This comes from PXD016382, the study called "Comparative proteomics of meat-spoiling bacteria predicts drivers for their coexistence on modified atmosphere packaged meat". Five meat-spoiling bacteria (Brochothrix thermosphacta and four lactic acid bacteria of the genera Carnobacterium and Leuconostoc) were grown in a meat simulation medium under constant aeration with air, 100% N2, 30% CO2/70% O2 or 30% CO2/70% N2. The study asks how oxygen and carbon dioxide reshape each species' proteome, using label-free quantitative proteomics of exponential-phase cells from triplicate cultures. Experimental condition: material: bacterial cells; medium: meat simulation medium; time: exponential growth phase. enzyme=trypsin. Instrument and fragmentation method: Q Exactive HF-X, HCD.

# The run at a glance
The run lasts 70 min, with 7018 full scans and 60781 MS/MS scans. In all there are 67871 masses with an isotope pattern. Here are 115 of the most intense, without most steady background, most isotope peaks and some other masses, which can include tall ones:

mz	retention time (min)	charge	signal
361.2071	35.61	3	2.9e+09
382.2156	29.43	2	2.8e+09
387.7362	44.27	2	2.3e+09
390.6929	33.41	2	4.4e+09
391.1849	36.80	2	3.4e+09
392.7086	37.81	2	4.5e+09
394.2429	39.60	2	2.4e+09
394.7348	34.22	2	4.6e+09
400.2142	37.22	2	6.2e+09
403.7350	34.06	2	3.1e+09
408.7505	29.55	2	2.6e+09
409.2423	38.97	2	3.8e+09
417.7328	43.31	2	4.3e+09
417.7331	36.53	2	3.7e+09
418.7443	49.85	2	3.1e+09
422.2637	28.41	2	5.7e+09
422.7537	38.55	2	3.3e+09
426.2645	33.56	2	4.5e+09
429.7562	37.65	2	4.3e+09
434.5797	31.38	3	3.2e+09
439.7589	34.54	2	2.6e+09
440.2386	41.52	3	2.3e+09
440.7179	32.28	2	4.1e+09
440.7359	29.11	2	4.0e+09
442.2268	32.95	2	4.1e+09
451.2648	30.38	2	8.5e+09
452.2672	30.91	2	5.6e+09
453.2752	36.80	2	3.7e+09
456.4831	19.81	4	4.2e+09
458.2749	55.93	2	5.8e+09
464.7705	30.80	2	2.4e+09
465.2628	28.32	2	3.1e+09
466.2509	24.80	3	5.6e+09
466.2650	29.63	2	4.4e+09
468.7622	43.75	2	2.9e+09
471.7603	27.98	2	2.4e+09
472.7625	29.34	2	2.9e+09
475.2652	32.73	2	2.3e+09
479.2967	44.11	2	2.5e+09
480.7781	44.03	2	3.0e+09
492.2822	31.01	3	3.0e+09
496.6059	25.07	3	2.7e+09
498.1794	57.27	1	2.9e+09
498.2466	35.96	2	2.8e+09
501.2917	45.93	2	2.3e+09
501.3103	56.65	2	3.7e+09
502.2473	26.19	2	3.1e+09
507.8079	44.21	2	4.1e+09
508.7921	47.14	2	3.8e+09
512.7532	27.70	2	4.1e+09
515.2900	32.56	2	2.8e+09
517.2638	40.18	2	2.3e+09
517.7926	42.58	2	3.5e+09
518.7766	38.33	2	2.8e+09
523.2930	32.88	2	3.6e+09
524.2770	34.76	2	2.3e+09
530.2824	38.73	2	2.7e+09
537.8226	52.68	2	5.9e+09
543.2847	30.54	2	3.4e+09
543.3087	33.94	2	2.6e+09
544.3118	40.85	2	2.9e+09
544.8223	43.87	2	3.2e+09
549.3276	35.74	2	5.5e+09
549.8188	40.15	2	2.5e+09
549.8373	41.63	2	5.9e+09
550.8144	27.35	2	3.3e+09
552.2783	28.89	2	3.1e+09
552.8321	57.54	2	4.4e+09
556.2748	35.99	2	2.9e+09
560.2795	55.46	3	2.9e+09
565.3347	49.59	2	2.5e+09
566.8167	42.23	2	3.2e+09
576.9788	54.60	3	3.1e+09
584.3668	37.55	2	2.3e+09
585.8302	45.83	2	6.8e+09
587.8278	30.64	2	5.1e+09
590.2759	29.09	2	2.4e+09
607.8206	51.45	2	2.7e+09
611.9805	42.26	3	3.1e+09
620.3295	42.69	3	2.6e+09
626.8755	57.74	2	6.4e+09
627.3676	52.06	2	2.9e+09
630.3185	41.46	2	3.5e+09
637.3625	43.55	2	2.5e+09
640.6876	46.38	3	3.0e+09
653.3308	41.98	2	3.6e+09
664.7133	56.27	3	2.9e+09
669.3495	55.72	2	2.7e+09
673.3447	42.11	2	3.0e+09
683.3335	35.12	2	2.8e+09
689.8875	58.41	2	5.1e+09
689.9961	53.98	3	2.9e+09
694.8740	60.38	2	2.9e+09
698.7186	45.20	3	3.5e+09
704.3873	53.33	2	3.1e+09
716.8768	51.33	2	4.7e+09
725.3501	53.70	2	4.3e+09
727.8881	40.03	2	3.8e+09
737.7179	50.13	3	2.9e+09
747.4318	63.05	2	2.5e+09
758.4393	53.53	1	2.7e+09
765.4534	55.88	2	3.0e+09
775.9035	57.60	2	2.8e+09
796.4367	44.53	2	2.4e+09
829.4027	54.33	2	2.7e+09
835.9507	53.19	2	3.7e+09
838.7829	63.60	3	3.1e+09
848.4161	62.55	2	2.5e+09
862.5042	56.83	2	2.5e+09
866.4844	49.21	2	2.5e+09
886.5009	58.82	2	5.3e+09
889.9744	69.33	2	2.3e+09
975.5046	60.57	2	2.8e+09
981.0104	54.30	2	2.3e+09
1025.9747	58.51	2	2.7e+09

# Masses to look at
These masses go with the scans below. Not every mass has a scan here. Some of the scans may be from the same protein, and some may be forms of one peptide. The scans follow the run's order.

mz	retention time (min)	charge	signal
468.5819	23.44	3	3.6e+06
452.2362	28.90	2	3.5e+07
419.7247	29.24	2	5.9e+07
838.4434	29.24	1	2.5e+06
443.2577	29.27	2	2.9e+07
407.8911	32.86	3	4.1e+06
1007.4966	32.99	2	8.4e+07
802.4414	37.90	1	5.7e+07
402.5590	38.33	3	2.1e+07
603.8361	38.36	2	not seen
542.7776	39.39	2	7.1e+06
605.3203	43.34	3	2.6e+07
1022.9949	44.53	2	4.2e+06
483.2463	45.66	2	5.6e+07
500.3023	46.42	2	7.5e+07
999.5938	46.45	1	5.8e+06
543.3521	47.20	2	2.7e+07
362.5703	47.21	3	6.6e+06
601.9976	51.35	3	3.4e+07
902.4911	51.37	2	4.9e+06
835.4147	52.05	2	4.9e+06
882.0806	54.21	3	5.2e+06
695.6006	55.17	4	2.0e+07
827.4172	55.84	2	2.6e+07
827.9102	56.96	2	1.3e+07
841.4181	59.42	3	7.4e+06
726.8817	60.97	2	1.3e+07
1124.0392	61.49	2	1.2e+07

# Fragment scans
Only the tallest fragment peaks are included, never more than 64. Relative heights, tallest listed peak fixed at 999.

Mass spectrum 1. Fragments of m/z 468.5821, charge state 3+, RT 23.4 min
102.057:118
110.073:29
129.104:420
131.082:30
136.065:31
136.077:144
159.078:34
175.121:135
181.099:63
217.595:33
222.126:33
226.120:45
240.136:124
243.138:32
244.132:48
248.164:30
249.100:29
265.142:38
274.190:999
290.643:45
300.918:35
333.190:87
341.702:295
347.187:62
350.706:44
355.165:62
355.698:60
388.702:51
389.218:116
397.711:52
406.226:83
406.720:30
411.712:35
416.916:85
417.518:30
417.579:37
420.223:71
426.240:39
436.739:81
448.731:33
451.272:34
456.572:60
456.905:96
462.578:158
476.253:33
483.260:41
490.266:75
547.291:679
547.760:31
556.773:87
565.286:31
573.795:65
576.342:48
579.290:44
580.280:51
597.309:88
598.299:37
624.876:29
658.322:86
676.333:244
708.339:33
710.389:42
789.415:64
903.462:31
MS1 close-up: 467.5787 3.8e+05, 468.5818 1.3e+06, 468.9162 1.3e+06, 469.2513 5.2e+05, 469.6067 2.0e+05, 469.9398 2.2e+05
Marked peaks: 175.121 y(1) +R, 274.190 y(2) +V, 389.218 y(3) +D, 490.266 y(4) +T, 547.291 y(5) +G, 676.333 y(6) +E, 789.415 y(7) +L, 903.462 y(8) +N, 573.795 y(10)(2+) +DK, 265.142 y(5)-H2O(2+), 658.322 y(6)-H2O, 565.286 y(10)-NH3(2+), 240.136 b(2)-H2O, 355.165 b(3)-H2O, 483.260 b(4)-H2O, 597.309 b(5)-H2O, 710.389 b(6)-H2O, 355.698 b(6)-H2O(2+), 420.223 b(7)-H2O(2+), 448.731 b(8)-H2O(2+), 556.773 b(10)-H2O(2+), 102.057 a(1), 462.578 prec-H2O(3+), 131.082 internal-GT-CO, 159.078 internal-GT, 243.138 internal-LE, 244.132 internal-KD
Hits: {"EKDKNLEGTDVR": "99%"}
Source protein: DNA topoisomerase 4 subunit B (parE, A0AB35FWK8)

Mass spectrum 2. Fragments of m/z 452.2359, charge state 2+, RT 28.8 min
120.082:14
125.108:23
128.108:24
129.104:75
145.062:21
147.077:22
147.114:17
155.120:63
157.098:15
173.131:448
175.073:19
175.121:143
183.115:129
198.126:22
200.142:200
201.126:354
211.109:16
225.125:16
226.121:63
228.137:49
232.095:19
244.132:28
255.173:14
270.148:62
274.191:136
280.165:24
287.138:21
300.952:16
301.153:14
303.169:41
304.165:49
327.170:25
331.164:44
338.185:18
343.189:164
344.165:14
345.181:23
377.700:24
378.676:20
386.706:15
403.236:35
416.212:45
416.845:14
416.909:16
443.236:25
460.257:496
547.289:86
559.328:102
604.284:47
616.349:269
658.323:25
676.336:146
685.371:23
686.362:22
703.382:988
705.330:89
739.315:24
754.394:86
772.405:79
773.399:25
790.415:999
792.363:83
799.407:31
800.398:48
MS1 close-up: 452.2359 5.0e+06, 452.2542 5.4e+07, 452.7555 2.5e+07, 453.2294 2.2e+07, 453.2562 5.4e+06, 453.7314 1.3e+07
Marked peaks: 175.121 y(1) +R, 274.191 y(2) +V, 547.289 y(5) +GTD, 676.336 y(6) +E, 228.137 b(2) +NL, 658.323 y(6)-H2O, 211.109 b(2)-NH3, 200.142 a(2)
Hits: {"NLEGTDVR": "40%", "none of these": "60%"}
Source protein: DNA topoisomerase 4 subunit B (parE, A0AB35FWK8), if the peptide is right

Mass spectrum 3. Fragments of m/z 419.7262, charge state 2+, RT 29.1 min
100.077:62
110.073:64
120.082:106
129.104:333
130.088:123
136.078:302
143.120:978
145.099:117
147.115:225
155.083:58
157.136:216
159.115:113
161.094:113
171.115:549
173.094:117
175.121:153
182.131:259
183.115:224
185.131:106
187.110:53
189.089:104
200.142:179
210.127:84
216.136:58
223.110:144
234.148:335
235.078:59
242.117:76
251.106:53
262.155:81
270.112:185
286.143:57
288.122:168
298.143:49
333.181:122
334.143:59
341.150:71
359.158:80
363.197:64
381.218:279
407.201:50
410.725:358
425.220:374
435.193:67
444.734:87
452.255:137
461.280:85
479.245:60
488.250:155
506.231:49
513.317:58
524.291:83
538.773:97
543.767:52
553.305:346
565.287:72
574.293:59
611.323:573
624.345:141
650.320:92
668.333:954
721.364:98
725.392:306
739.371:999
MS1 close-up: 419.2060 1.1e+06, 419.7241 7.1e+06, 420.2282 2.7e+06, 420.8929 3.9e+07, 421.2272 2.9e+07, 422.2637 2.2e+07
Marked peaks: 147.115 y(1) +K, 234.148 y(2) +S, 381.218 y(3) +F, 452.255 y(4) +A, 553.305 y(5) +T, 668.333 y(6) +D, 739.371 y(7) +A, 171.115 b(2) +VA, 286.143 b(3) +D, 129.104 y(1)-H2O, 130.088 y(1)-NH3, 216.136 y(2)-H2O, 650.320 y(6)-H2O, 721.364 y(7)-H2O, 143.120 a(2), 145.099 internal-TA-CO, 155.083 internal-TA-H2O, 173.094 internal-TA, 270.112 internal-ADT-H2O, 288.122 internal-ADT, 359.158 internal-ADTA, 407.201 internal-TAFS, 435.193 internal-DTAF, 120.082 imm(F)
Hits: {"VADTAFSK": "99%"}
Source protein: DNA topoisomerase 4 subunit B (parE, A0AB35FWK8)

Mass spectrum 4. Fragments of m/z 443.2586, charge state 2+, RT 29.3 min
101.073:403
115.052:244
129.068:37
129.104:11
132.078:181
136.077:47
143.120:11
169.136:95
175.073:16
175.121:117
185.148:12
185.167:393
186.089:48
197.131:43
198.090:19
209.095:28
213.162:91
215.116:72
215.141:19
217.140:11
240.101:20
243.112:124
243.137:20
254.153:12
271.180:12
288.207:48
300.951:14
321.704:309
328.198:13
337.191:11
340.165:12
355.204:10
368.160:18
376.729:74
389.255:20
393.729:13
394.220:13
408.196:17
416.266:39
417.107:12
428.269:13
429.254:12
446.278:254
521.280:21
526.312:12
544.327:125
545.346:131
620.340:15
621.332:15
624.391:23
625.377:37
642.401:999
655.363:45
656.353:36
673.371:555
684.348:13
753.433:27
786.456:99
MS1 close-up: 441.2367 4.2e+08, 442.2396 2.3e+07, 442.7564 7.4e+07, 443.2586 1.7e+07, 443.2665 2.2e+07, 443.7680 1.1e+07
Marked peaks: 175.121 y(1) +R, 288.207 y(2) +L, 389.255 y(3) +T, 446.278 y(4) +G, 545.346 y(5) +V, 642.401 y(6) +P, 321.704 y(6)(2+), 115.052 b(2) +GG, 243.112 b(3) +Q, 340.165 b(4) +P, 271.180 y(2)-NH3, 428.269 y(4)-H2O, 429.254 y(4)-NH3, 624.391 y(6)-H2O, 625.377 y(6)-NH3, 753.433 y(7)-NH3, 376.729 y(7)-H2O(2+), 215.116 a(3), 169.136 internal-PV-CO, 186.089 internal-GQ, 197.131 internal-PV, 215.141 internal-TL, 254.153 internal-PVG, 355.204 internal-PVGT, 101.073 imm(Q)
Hits: {"GGQPVGTLR as its M+1 isotope": "99%"}
Source protein: DNA topoisomerase 4 subunit B (parE, A0AB35FWK8)

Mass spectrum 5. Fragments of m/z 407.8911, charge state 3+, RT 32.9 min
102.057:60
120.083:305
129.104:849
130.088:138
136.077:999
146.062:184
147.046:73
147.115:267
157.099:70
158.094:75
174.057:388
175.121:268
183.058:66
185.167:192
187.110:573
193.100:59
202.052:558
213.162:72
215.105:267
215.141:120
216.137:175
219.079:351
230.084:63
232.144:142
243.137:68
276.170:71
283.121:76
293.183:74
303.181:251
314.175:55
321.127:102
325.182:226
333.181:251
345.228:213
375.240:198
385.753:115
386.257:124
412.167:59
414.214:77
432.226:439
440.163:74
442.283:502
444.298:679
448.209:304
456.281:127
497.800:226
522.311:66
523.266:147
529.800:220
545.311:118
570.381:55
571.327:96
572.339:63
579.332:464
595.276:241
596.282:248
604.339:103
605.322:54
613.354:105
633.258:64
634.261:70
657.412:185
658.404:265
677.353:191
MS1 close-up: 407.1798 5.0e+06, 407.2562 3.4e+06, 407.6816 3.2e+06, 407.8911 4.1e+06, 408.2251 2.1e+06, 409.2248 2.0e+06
Marked peaks: 175.121 y(1) +R, 232.144 y(2) +G, 303.181 y(3) +A, 432.226 y(4) +E, 545.311 y(5) +I, 658.404 y(6) +L, 456.281 y(8)(2+) +RP, 529.800 y(9)(2+) +M[Oxidation], 677.353 b(5), 158.094 y(1)-NH3, 414.214 y(4)-H2O, 497.800 y(9)-CH4SO(2+), 613.354 b(5)-CH4SO, 314.175 internal-IEA, 102.057 imm(E), 136.077 imm(Y)
Hits: {"YM[Oxidation]RPLIEAGR": "99%"}
Source protein: DNA topoisomerase 4 subunit B (parE, A0AB35FWK8)

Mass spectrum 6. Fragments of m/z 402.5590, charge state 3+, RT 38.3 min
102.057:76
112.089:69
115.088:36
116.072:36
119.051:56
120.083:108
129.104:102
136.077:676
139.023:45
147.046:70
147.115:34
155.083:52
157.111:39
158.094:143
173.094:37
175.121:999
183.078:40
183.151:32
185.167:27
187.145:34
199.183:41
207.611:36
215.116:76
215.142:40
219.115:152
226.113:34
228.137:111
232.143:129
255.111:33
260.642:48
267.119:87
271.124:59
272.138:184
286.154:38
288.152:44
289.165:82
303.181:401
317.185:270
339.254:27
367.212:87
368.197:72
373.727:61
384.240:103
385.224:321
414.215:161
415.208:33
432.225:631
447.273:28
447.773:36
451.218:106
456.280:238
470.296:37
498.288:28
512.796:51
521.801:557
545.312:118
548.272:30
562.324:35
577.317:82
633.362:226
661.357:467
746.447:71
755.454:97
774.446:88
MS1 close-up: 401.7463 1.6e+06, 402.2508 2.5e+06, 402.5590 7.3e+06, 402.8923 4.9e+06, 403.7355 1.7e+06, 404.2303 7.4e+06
Against scan 5, this peptide measures about 16.00 Da lighter. Shared peaks include that scan's y(1), y(2), y(3), y(4), y(5) and y(8)(2+). Shifted by that mass, divided by the ion's charge: that scan's b(5) to 661.357, y(9)(2+) to 521.801.
Marked peaks: 175.121 y(1) +R, 232.143 y(2) +G, 303.181 y(3) +A, 432.225 y(4) +E, 545.312 y(5) +I, 755.454 y(7) +PL, 456.280 y(8)(2+) +R, 521.801 y(9)(2+) +M, 451.218 b(3) +YMR, 226.113 b(3)(2+), 548.272 b(4) +P, 661.357 b(5) +L, 774.446 b(6) +I, 157.111 y(1)-H2O, 158.094 y(1)-NH3, 215.116 y(2)-NH3, 286.154 y(3)-NH3, 414.215 y(4)-H2O, 207.611 y(4)-H2O(2+), 447.273 y(8)-H2O(2+), 512.796 y(9)-H2O(2+), 267.119 a(2), 633.362 a(5), 746.447 a(6), 288.152 internal-MR, 102.057 imm(E), 112.089 imm(R-NH3), 136.077 imm(Y)
Hits: {"YMRPLIEAGR": "99%"}
Source protein: DNA topoisomerase 4 subunit B (parE, A0AB35FWK8)

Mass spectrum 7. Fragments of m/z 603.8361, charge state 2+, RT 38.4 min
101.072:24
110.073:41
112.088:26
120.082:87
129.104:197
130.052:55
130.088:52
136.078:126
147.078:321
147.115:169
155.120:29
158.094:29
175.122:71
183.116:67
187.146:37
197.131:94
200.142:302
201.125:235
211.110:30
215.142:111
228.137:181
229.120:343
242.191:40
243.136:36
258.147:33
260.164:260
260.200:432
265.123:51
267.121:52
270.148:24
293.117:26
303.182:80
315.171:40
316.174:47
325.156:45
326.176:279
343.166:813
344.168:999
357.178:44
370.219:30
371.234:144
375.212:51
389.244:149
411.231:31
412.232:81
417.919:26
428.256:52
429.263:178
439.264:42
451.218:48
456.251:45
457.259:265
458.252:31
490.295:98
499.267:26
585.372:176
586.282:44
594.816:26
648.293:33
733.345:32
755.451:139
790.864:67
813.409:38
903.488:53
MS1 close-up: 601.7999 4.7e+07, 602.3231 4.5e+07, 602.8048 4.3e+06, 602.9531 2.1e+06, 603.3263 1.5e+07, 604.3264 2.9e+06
Marked peaks: no ion series assigned
Hits: no reliable match

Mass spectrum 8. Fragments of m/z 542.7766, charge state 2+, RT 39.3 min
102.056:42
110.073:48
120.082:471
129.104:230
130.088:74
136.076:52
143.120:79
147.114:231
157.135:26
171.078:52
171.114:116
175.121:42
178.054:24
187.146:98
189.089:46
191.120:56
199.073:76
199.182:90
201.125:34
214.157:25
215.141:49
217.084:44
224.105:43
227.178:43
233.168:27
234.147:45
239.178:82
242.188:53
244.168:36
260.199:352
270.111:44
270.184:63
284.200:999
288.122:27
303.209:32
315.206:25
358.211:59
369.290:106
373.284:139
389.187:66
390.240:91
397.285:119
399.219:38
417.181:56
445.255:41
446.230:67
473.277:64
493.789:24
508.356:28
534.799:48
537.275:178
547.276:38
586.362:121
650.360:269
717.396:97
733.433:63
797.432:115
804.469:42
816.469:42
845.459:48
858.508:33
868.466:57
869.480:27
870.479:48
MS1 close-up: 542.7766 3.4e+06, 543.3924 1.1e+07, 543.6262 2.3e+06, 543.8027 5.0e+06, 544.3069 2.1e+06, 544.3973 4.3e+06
Marked peaks: 147.114 y(1) +K, 303.209 y(3) +GV, 390.240 y(4) +S, 537.275 y(5) +M[Oxidation], 650.360 y(6) +L, 797.432 y(7) +F, 399.219 y(7)(2+), 868.466 y(8) +A, 217.084 b(2) +ES, 288.122 b(3) +A, 129.104 y(1)-H2O, 130.088 y(1)-NH3, 473.277 y(5)-CH4SO, 586.362 y(6)-CH4SO, 733.433 y(7)-CH4SO, 804.469 y(8)-CH4SO, 199.073 b(2)-H2O, 270.111 b(3)-H2O, 417.181 b(4)-H2O, 102.056 a(1), 189.089 a(2), 120.082 imm(F)
Hits: {"ESAFLM[Oxidation]SGVK": "99%"}
Source protein: DNA topoisomerase 4 subunit B (parE, A0AB35FWK8)

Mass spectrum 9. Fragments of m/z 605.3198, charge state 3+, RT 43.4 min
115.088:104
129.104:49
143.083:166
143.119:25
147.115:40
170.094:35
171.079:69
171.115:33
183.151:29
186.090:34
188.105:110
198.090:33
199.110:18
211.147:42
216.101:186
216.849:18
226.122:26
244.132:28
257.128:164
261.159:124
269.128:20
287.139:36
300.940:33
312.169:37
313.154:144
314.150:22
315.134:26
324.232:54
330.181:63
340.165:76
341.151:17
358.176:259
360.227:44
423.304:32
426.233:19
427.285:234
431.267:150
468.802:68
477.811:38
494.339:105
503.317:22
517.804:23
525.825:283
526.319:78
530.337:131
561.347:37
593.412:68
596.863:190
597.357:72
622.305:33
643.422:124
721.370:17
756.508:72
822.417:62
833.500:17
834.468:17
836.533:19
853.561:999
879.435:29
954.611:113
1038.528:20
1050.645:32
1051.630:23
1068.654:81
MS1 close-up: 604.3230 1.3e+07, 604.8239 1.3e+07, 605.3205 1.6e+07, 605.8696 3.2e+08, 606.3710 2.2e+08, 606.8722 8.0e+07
Marked peaks: 622.305 y(5), 721.370 y(6) +V, 822.417 y(7) +T, 879.435 b(8)
Hits: {"VTIHENNAITVQDFGR": "90%"}
Source protein: DNA topoisomerase 4 subunit B (parE, A0AB35FWK8)

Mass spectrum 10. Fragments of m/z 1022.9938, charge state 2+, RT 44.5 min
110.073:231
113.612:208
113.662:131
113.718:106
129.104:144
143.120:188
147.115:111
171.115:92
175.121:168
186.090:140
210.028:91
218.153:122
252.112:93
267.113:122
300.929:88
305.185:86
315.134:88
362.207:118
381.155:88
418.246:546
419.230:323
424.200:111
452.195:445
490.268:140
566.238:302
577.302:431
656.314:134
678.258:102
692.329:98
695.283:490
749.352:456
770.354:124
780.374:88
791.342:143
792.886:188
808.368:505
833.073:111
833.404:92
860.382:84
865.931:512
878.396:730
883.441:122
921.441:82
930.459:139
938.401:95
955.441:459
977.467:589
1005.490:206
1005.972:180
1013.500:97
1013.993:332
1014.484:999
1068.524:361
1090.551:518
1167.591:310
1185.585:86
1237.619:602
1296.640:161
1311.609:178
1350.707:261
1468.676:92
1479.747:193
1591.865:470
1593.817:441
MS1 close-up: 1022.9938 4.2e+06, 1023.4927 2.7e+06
Marked peaks: 147.115 y(1) +K, 218.153 y(2) +A, 305.185 y(3) +S, 362.207 y(4) +G, 419.230 y(5) +G, 490.268 y(6) +A, 577.302 y(7) +S, 692.329 y(8) +D, 749.352 y(9) +G, 878.396 y(10) +E, 977.467 y(11) +V, 1090.551 y(12) +L, 1237.619 y(13) +F, 1350.707 y(14) +L, 1479.747 y(15) +E, 865.931 y(17)(2+) +HN, 930.459 y(18)(2+) +E, 186.090 b(2) +NA, 315.134 b(3) +E, 452.195 b(4) +H, 566.238 b(5) +N, 695.283 b(6) +E, 808.368 b(7) +L, 955.441 b(8) +F, 1068.524 b(9) +L, 1167.591 b(10) +V, 1296.640 b(11) +E, 1468.676 b(13) +GD, 129.104 y(1)-H2O, 860.382 y(10)-H2O, 921.441 y(18)-H2O(2+), 678.258 b(6)-NH3, 791.342 b(7)-NH3, 424.200 a(4), 780.374 a(7), 1013.993 prec-H2O(2+), 1014.484 prec-NH3(2+), 252.112 internal-HN, 267.113 internal-EH, 381.155 internal-EHN, 110.073 imm(H)
Hits: {"NAEHNELFLVEGDSAGGSAK": "99%"}
Source protein: DNA topoisomerase 4 subunit B (parE, A0AB35FWK8)

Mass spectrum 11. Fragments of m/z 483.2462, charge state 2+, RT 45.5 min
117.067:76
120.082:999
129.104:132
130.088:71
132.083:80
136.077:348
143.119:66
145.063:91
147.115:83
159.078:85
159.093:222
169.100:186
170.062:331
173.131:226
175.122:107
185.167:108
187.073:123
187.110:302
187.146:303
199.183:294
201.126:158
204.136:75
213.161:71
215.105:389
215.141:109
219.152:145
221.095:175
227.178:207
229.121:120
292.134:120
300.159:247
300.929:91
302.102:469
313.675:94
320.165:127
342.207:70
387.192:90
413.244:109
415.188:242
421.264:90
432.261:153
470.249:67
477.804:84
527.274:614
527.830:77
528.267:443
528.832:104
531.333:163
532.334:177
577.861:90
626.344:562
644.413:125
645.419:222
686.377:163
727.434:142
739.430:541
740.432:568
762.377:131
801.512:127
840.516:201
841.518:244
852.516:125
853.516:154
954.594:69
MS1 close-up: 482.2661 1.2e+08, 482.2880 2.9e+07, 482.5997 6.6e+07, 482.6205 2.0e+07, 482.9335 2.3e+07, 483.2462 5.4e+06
Marked peaks: 147.115 y(1) +K, 129.104 y(1)-H2O, 130.088 y(1)-NH3, 762.377 y(6)-NH3, 120.082 imm(F), 159.093 imm(W)
Hits: {"WQEDFIK": "60%", "none of these": "40%"}
Source protein: DNA topoisomerase 4 subunit B (parE, A0AB35FWK8), if the peptide is right

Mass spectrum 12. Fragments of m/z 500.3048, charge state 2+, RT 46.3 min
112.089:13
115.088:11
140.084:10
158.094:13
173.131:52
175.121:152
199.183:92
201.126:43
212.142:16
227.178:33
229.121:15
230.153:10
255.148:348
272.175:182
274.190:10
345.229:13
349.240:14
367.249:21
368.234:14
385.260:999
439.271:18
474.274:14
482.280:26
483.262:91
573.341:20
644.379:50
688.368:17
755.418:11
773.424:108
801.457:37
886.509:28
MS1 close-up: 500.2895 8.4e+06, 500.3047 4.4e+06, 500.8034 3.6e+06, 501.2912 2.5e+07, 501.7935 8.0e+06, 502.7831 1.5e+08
Marked peaks: 175.121 y(1) +R, 274.190 y(2) +V, 345.229 y(3) +A, 474.274 y(4) +E, 644.379 y(6) +GL, 773.424 y(7) +E, 886.509 y(8) +L, 227.178 b(2) +IL, 158.094 y(1)-NH3, 755.418 y(7)-H2O, 199.183 a(2), 112.089 imm(R-NH3)
Hits: {"ILEGLEAVR": "90%"}
Source protein: DNA topoisomerase 4 subunit B (parE, A0AB35FWK8)

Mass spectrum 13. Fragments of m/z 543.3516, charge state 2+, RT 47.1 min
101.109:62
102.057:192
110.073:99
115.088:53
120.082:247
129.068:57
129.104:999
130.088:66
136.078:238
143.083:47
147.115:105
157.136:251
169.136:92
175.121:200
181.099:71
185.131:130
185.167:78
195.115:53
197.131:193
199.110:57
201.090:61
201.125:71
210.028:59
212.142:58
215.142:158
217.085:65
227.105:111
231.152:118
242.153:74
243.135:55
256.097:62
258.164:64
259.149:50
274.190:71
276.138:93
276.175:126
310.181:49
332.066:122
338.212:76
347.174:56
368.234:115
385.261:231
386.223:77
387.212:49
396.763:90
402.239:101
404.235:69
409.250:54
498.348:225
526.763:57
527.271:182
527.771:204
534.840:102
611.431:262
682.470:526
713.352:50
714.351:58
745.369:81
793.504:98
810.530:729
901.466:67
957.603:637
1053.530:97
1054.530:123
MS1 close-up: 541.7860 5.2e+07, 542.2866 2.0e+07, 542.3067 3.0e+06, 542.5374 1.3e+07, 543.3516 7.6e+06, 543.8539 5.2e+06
Marked peaks: 175.121 y(1) +R, 385.261 y(3) +PL, 498.348 y(4) +L, 611.431 y(5) +I, 682.470 y(6) +A, 810.530 y(7) +Q, 957.603 y(8) +F, 276.175 b(2) +KF, 404.235 b(3) +Q, 368.234 y(3)-NH3, 793.504 y(7)-NH3, 258.164 b(2)-H2O, 259.149 b(2)-NH3, 386.223 b(3)-H2O, 387.212 b(3)-NH3, 101.109 a(1), 534.840 prec-NH3(2+), 157.136 internal-AI-CO, 185.131 internal-AI, 276.138 internal-FQ, 347.174 internal-FQA, 120.082 imm(F)
Hits: {"KFQAILPLR": "99%"}
Source protein: DNA topoisomerase 4 subunit B (parE, A0AB35FWK8)

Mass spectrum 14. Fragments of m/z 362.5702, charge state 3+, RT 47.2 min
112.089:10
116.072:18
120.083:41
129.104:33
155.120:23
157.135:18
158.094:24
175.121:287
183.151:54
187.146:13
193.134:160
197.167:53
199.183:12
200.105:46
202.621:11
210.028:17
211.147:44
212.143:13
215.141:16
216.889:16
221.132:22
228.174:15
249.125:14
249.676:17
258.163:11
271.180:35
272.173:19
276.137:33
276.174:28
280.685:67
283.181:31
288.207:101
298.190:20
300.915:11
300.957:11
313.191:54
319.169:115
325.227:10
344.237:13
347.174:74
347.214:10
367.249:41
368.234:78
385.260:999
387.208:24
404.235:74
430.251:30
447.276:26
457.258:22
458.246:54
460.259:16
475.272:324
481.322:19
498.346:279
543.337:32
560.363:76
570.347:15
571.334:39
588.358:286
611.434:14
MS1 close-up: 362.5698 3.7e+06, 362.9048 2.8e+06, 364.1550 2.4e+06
The same neutral mass as scan 13, in a different charge state and at about the same time. Recurring here: scan 13's b(2), b(3), y(1), y(3), y(4) and y(5).
Marked peaks: 175.121 y(1) +R, 288.207 y(2) +L, 385.260 y(3) +P, 193.134 y(3)(2+), 498.346 y(4) +L, 249.676 y(4)(2+), 611.434 y(5) +I, 276.174 b(2) +KF, 404.235 b(3) +Q, 202.621 b(3)(2+), 475.272 b(4) +A, 588.358 b(5) +I, 158.094 y(1)-NH3, 271.180 y(2)-NH3, 367.249 y(3)-H2O, 368.234 y(3)-NH3, 481.322 y(4)-NH3, 258.163 b(2)-H2O, 387.208 b(3)-NH3, 457.258 b(4)-H2O, 458.246 b(4)-NH3, 570.347 b(5)-H2O, 571.334 b(5)-NH3, 447.276 a(4), 560.363 a(5), 183.151 internal-LP-CO, 200.105 internal-QA, 211.147 internal-LP, 276.137 internal-FQ, 313.191 internal-QAI, 347.174 internal-FQA, 460.259 internal-FQAI, 112.089 imm(R-NH3), 120.083 imm(F)
Hits: {"KFQAILPLR": "99%"}
Source protein: DNA topoisomerase 4 subunit B (parE, A0AB35FWK8)

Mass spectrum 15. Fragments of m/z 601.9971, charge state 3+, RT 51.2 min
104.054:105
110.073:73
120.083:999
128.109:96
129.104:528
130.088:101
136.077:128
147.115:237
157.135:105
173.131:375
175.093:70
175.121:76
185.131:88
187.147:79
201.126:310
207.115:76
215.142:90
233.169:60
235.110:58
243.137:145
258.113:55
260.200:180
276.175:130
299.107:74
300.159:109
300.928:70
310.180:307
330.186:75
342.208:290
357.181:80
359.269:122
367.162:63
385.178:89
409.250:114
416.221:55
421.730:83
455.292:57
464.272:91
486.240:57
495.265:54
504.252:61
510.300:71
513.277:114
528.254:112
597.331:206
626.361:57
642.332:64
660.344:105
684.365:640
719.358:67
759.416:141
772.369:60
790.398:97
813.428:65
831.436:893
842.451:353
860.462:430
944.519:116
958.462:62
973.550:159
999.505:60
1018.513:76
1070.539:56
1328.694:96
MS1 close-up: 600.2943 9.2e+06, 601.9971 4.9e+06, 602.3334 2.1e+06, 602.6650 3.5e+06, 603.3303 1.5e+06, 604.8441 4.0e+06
Marked peaks: 147.115 y(1) +K, 310.180 y(2) +Y, 409.250 y(3) +V, 510.300 y(4) +T, 597.331 y(5) +S, 684.365 y(6) +S, 831.436 y(7) +F, 416.221 y(7)(2+), 944.519 y(8) +I, 1328.694 y(12), 201.126 b(2) +VT, 759.416 b(7), 860.462 b(8) +T, 973.550 b(9) +I, 129.104 y(1)-H2O, 130.088 y(1)-NH3, 813.428 y(7)-H2O, 330.186 b(3)-H2O, 842.451 b(8)-H2O, 421.730 b(8)-H2O(2+), 173.131 a(2), 187.147 internal-TI-CO, 207.115 internal-FS-CO, 215.142 internal-TI, 235.110 internal-FS, 276.175 internal-FK, 385.178 internal-PDAT, 120.083 imm(F), 136.077 imm(Y)
Hits: {"VTFKPDATIFSSTVYK": "99%"}
Source protein: DNA topoisomerase 4 subunit B (parE, A0AB35FWK8)
Likely also present: ALDLANAMEVR [z=2] - 175.121 y(1), 185.131 b(2), 300.159 b(3), 719.358 y(6), 790.398 y(7), 1018.513 y(9)

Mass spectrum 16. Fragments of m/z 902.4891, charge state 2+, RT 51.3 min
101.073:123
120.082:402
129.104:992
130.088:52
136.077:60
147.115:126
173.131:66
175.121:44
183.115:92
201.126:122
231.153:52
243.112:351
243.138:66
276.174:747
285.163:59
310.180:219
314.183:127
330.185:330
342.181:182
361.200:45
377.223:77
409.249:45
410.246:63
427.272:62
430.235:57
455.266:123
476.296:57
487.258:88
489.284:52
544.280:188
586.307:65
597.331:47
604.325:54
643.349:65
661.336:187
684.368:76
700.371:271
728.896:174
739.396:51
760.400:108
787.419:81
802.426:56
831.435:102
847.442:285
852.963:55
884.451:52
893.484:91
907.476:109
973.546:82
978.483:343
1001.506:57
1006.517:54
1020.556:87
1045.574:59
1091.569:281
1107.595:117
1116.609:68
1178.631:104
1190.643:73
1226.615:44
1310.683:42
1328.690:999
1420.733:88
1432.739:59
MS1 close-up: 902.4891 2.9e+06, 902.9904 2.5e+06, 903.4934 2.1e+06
The same neutral mass as scan 15, at another charge and at about the same time. Recurring here: that scan's b(9), y(1), y(2), y(3), y(5), y(6), y(7) and y(12).
Marked peaks: 147.115 y(1) +K, 310.180 y(2) +Y, 409.249 y(3) +V, 597.331 y(5) +ST, 684.368 y(6) +S, 831.435 y(7) +F, 1045.574 y(9) +TI, 1116.609 y(10) +A, 1328.690 y(12) +PD, 728.896 y(13)(2+) +K, 802.426 y(14)(2+) +F, 852.963 y(15)(2+) +T, 201.126 b(2) +VT, 476.296 b(4) +FK, 973.546 b(9), 604.325 b(11)(2+) +FS, 129.104 y(1)-H2O, 130.088 y(1)-NH3, 1310.683 y(12)-H2O, 183.115 b(2)-H2O, 330.185 b(3)-H2O, 739.396 b(14)-NH3(2+), 173.131 a(2), 893.484 prec-H2O(2+), 377.223 internal-TFK, 120.082 imm(F), 136.077 imm(Y)
Hits: {"VTFKPDATIFSSTVYK": "99%"}
Source protein: DNA topoisomerase 4 subunit B (parE, A0AB35FWK8)
Likely also present: IEAAGGQASLFVGDVQSR [z=2] - 175.121 y(1), 243.138 b(2), 489.284 y(4), 661.336 y(6), 760.400 y(7), 907.476 y(8), 1020.556 y(9), 1107.595 y(10), 1178.631 y(11), 1420.733 y(14)

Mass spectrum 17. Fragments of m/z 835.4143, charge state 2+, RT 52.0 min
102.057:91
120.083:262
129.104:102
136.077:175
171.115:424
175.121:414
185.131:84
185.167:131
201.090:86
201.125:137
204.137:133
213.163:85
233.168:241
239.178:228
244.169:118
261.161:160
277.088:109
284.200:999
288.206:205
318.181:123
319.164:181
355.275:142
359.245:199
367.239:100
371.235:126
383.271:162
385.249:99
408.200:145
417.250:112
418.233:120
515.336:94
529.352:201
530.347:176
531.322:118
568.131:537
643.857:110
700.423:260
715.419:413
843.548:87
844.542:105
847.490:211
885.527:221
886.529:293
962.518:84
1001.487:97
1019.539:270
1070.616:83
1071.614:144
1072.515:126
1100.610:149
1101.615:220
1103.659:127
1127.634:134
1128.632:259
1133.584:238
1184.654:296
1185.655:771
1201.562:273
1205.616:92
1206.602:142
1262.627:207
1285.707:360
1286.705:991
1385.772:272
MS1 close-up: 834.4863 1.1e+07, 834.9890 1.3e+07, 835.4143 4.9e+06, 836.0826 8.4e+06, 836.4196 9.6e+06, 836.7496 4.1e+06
Marked peaks: 175.121 y(1) +R, 288.206 y(2) +I, 515.336 y(4) +NL, 700.423 y(6) +GQ, 847.490 y(7) +F, 962.518 y(8) +D, 1019.539 y(9) +G, 1133.584 y(10) +N, 1262.627 y(11) +E, 261.161 b(2) +FL, 408.200 b(3) +M[Oxidation], 233.168 a(2), 102.057 imm(E), 120.083 imm(F)
Hits: {"FLM[Oxidation]ENGDFGQNLIR": "99%"}
Source protein: DNA topoisomerase 4 subunit B (parE, A0AB35FWK8)
Likely also present: VAIVTGGGQGIGEGIALR [z=2] - 171.115 b(2), 284.200 b(3), 359.245 y(3), 383.271 b(4), 529.352 y(5), 715.419 y(7), 885.527 y(9), 1127.634 y(12), 1184.654 y(13), 1285.707 y(14)

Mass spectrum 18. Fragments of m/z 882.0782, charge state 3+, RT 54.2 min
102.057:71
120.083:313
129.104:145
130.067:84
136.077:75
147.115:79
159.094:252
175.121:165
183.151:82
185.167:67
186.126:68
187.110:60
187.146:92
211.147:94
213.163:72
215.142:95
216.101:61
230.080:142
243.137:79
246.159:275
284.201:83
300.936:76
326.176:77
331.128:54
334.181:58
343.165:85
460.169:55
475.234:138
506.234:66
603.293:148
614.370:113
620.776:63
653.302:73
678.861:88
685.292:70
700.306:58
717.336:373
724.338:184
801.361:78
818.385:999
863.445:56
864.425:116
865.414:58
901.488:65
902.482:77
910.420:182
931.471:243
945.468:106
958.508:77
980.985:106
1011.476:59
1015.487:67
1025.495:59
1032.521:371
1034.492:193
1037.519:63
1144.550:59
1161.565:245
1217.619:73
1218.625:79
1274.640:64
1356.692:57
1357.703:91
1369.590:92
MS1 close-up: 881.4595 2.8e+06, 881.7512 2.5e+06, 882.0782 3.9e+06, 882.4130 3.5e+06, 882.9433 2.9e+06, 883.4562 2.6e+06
Marked peaks: 175.121 y(1) +R, 246.159 y(2) +A, 475.234 y(4) +ND, 603.293 y(5) +Q, 717.336 y(6) +N, 818.385 y(7) +T, 931.471 y(8) +I, 1032.521 y(9) +T, 1161.565 y(10) +E, 1274.640 y(11) +L, 506.234 b(4), 653.302 b(5) +F, 724.338 b(6) +A, 910.420 b(7) +W, 1011.476 b(8) +T, 620.776 b(10)(2+) +ND, 1369.590 b(11) +E, 685.292 b(11)(2+), 700.306 y(6)-NH3, 801.361 y(7)-NH3, 1015.487 y(9)-NH3, 187.146 internal-TI-CO, 215.142 internal-TI, 216.101 internal-TN, 230.080 internal-ND, 243.137 internal-EL, 331.128 internal-TND, 102.057 imm(E), 120.083 imm(F), 159.094 imm(W)
Hits: {"FDDKFAWTNDELETITNQNDAR as its M+1 isotope": "98%"}
Source protein: DNA topoisomerase 4 subunit B (parE, A0AB35FWK8)

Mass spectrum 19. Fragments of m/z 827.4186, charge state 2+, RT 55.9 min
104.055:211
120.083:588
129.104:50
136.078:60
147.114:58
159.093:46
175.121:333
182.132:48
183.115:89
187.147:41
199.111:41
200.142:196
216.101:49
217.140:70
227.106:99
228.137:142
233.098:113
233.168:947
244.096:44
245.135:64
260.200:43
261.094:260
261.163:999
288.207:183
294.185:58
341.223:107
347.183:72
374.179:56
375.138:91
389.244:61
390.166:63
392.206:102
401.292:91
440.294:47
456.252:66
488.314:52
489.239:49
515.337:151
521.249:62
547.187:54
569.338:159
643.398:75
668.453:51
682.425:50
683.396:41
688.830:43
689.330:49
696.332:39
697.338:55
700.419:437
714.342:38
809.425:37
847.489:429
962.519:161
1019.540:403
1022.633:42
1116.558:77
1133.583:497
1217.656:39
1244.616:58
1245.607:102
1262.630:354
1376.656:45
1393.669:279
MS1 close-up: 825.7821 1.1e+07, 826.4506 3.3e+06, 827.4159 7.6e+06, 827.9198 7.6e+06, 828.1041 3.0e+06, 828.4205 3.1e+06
Compared with scan 17, this peptide measures about 15.99 Da lighter. The peaks in common include scan 17's y(2), y(4), y(6), y(7), y(8), y(9), y(10) and y(11). Shifted by that mass: scan 17's b(3) to 392.206.
Marked peaks: 175.121 y(1) +R, 288.207 y(2) +I, 401.292 y(3) +L, 515.337 y(4) +N, 643.398 y(5) +Q, 700.419 y(6) +G, 847.489 y(7) +F, 962.519 y(8) +D, 1019.540 y(9) +G, 1133.583 y(10) +N, 1262.630 y(11) +E, 1393.669 y(12) +M, 697.338 y(12)(2+), 261.163 b(2) +FL, 392.206 b(3) +M, 521.249 b(4) +E, 683.396 y(6)-NH3, 1116.558 y(10)-NH3, 1244.616 y(11)-H2O, 1245.607 y(11)-NH3, 1376.656 y(12)-NH3, 688.830 y(12)-NH3(2+), 233.168 a(2), 200.142 internal-NL-CO, 216.101 internal-EN-CO, 217.140 internal-LM-CO, 228.137 internal-NL, 233.098 internal-ME-CO, 244.096 internal-EN, 245.135 internal-LM, 261.094 internal-ME, 341.223 internal-NLI, 374.179 internal-LME, 375.138 internal-MEN, 104.055 imm(M), 120.083 imm(F), 689.330 y(12)-NH3(2+) 13C
Hits: {"FLMENGDFGQNLIR": "99%"}
Source protein: DNA topoisomerase 4 subunit B (parE, A0AB35FWK8)

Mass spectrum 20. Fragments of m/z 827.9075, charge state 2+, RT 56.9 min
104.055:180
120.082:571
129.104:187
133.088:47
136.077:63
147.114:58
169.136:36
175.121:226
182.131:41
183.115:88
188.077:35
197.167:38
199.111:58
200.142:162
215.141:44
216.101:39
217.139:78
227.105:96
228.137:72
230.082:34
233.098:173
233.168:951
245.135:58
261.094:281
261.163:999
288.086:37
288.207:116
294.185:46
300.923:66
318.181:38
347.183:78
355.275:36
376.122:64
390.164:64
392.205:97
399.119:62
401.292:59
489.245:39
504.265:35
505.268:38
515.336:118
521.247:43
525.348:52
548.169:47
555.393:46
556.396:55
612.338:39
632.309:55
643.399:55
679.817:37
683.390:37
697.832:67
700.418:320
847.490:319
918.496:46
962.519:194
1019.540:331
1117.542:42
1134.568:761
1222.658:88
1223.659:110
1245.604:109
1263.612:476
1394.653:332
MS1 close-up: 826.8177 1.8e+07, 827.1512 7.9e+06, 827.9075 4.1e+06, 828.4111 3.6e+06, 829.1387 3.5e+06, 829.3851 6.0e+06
Compared with scan 19, the neutral mass is about 0.98 Da heavier. Shared peaks include scan 19's y(2), y(3), y(4), y(5), y(6), y(7), y(8) and y(9). Moved by the same mass, divided by the ion's charge: scan 19's y(10) to 1134.568, y(11) to 1263.612, y(12) to 1394.653, y(12)(2+) to 697.832.
Marked peaks: 175.121 y(1) +R, 288.207 y(2) +I, 401.292 y(3) +L, 515.336 y(4) +N, 643.399 y(5) +Q, 700.418 y(6) +G, 847.490 y(7) +F, 962.519 y(8) +D, 1019.540 y(9) +G, 1134.568 y(10) +N[Deamidated], 1263.612 y(11) +E, 632.309 y(11)(2+), 1394.653 y(12) +M, 697.832 y(12)(2+), 261.163 b(2) +FL, 392.205 b(3) +M, 521.247 b(4) +E, 683.390 y(6)-NH3, 1117.542 y(10)-NH3, 1245.604 y(11)-H2O, 233.168 a(2), 200.142 internal-NL-CO, 217.139 internal-LM-CO, 228.137 internal-NL, 233.098 internal-ME-CO, 245.135 internal-LM, 261.094 internal-ME, 288.086 internal-N[Deamidated]GD, 376.122 internal-MEN[Deamidated], 104.055 imm(M), 120.082 imm(F)
Hits: {"FLMEN[Deamidated]GDFGQNLIR": "99%"}
Source protein: DNA topoisomerase 4 subunit B (parE, A0AB35FWK8)

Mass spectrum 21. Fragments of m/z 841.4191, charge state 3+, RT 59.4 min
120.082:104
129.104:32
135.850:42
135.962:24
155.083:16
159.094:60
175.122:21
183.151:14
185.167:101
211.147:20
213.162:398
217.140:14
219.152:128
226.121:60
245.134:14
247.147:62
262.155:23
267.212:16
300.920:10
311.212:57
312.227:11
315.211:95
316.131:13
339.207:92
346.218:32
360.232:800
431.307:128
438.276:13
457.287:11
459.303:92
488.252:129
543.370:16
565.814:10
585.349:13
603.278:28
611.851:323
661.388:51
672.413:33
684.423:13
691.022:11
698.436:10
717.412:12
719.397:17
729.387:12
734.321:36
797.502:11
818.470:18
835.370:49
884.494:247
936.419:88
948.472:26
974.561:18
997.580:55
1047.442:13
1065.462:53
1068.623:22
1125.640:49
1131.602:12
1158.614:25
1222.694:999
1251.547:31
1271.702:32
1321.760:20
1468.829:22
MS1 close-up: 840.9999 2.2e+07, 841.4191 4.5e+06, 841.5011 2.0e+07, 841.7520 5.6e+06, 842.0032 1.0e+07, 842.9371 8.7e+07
Marked peaks: 175.122 y(1) +R, 262.155 y(2) +S, 488.252 y(4) +PE, 603.278 y(5) +D, 734.321 y(6) +M, 835.370 y(7) +T, 936.419 y(8) +T, 1065.462 y(9) +E, 1251.547 y(10) +W, 948.472 b(9), 1158.614 b(11) +PL, 1271.702 b(12) +L, 729.387 b(13)(2+) +W, 1047.442 y(9)-H2O, 120.082 imm(F), 159.094 imm(W)
Hits: {"FKGLGEMNAPLLWETTMDPESR": "90%"}
Source protein: DNA topoisomerase 4 subunit B (parE, A0AB35FWK8)
Likely also present: IVFVPGALPDEVAVVR [z=2] - 213.162 b(2), 360.232 b(3), 459.303 b(4), 543.370 y(5), 672.413 y(6), 797.502 b(8), 884.494 y(8), 997.580 y(9), 1068.623 y(10), 1125.640 y(11), 1222.694 y(12), 1321.760 y(13), 1468.829 y(14)

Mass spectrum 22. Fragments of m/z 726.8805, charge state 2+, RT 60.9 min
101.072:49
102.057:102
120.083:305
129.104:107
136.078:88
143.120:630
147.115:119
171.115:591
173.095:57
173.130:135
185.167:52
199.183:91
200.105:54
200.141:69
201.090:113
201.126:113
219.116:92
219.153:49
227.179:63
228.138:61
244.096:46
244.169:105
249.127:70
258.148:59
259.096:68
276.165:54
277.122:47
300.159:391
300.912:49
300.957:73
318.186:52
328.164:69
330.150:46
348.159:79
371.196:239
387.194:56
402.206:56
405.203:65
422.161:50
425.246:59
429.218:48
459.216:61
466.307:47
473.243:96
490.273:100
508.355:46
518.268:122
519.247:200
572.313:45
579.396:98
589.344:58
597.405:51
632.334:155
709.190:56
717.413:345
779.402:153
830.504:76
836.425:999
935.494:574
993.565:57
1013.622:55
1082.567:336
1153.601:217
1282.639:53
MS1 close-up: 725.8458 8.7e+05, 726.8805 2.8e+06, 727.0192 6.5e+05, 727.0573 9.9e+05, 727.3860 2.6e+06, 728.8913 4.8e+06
Marked peaks: 147.115 y(1) +K, 405.203 y(3) +EE, 519.247 y(4) +N, 632.334 y(5) +L, 779.402 y(6) +F, 836.425 y(7) +G, 935.494 y(8) +V, 1082.567 y(9) +F, 1153.601 y(10) +A, 1282.639 y(11) +E, 171.115 b(2) +GL, 300.159 b(3) +E, 371.196 b(4) +A, 518.268 b(5) +F, 129.104 y(1)-H2O, 258.148 y(2)-H2O, 387.194 y(3)-H2O, 143.120 a(2), 490.273 a(5), 173.095 internal-EA-CO, 200.141 internal-LN-CO, 201.090 internal-EA, 219.116 internal-AF, 228.138 internal-LN, 244.096 internal-NE, 259.096 internal-EE, 318.186 internal-AFV, 330.150 internal-EAF-H2O, 348.159 internal-EAF, 102.057 imm(E), 120.083 imm(F)
Hits: {"GLEAFVGFLNEEK": "99%"}
Source protein: DNA topoisomerase 4 subunit B (parE, A0AB35FWK8)
Likely also present: SIEEYIPFANLR [z=2] - 201.126 b(2), 459.216 b(4), 717.413 y(6), 830.504 y(7), 993.565 y(8)

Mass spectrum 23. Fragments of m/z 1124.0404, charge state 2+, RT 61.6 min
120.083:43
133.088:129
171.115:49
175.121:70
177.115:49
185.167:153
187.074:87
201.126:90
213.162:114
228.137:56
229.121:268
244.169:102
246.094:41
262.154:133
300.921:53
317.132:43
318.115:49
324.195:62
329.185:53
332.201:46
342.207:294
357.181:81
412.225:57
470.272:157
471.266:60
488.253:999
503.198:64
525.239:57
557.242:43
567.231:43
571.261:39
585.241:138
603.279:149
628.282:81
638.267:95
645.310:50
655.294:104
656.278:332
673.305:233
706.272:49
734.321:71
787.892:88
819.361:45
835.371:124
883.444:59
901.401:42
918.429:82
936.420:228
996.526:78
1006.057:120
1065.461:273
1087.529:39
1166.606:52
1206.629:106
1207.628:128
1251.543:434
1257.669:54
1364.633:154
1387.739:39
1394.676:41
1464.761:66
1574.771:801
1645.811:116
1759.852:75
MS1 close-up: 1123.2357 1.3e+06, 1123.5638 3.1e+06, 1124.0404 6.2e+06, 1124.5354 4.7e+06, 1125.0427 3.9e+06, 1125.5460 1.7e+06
Against scan 21, this peptide measures about 275.17 Da lighter. Recurring here: scan 21's y(2), y(4), y(5), y(6), y(7), y(8), y(9) and y(10). Shifted by that mass: that scan's b(9) to 673.305 (b(7) here), b(11) to 883.444 (b(9) here), b(12) to 996.526 (b(10) here).
Marked peaks: 175.121 y(1) +R, 262.154 y(2) +S, 488.253 y(4) +PE, 603.279 y(5) +D, 734.321 y(6) +M, 835.371 y(7) +T, 936.420 y(8) +T, 1065.461 y(9) +E, 1251.543 y(10) +W, 1364.633 y(11) +L, 1574.771 y(13) +PL, 787.892 y(13)(2+), 1645.811 y(14) +A, 1759.852 y(15) +N, 171.115 b(2) +GL, 228.137 b(3) +G, 357.181 b(4) +E, 673.305 b(7) +MNA, 883.444 b(9) +PL, 996.526 b(10) +L, 585.241 b(6)-NH3, 655.294 b(7)-H2O, 656.278 b(7)-NH3, 329.185 a(4), 645.310 a(7), 187.074 internal-GE, 246.094 internal-MN, 317.132 internal-MNA, 318.115 internal-GEM
Hits: {"GLGEMNAPLLWETTMDPESR": "99%"}
Source protein: DNA topoisomerase 4 subunit B (parE, A0AB35FWK8)

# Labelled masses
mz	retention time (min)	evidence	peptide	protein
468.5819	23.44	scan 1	EKDKNLEGTDVR	parE
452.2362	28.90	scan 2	NLEGTDVR (only a guess)	parE, if the peptide is right
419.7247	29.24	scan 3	VADTAFSK	parE
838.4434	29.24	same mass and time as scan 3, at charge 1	VADTAFSK	parE
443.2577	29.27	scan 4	GGQPVGTLR as its M+1 isotope	parE
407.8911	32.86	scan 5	YM[Oxidation]RPLIEAGR	parE
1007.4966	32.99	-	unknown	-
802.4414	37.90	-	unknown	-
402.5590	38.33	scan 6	YMRPLIEAGR	parE
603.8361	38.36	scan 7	unknown	-
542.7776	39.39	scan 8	ESAFLM[Oxidation]SGVK	parE
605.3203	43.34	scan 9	VTIHENNAITVQDFGR	parE
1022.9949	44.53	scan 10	NAEHNELFLVEGDSAGGSAK	parE
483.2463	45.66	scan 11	WQEDFIK (uncertain)	parE, if the peptide is right
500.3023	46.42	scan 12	ILEGLEAVR	parE
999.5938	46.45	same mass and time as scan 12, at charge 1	ILEGLEAVR	parE
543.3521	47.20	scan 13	KFQAILPLR	parE
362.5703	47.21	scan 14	KFQAILPLR	parE
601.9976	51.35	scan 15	VTFKPDATIFSSTVYK	parE
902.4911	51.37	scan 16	VTFKPDATIFSSTVYK	parE
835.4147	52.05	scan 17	FLM[Oxidation]ENGDFGQNLIR	parE
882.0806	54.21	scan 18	FDDKFAWTNDELETITNQNDAR as its M+1 isotope	parE
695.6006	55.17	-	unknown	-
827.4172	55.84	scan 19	FLMENGDFGQNLIR	parE
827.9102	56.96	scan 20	FLMEN[Deamidated]GDFGQNLIR	parE
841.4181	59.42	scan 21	FKGLGEMNAPLLWETTMDPESR	parE
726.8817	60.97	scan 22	GLEAFVGFLNEEK	parE
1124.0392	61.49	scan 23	GLGEMNAPLLWETTMDPESR	parE

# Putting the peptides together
- Scans 1, 3, 4, 5, 6, 8, 9, 10, 12, 13, 14, 15, 16, 17, 18, 19, 20, 21, 22 and 23: 15 peptides of DNA topoisomerase 4 subunit B (parE, A0AB35FWK8). These scans cover residues 14-22, 62-77, 148-156, 169-184, 194-203, 224-236, 307-318, 364-377, 420-439, 445-453, 490-497, 522-531, 549-570 and 576-597 of its 690 residues. Scans 2 and 11 may belong here too.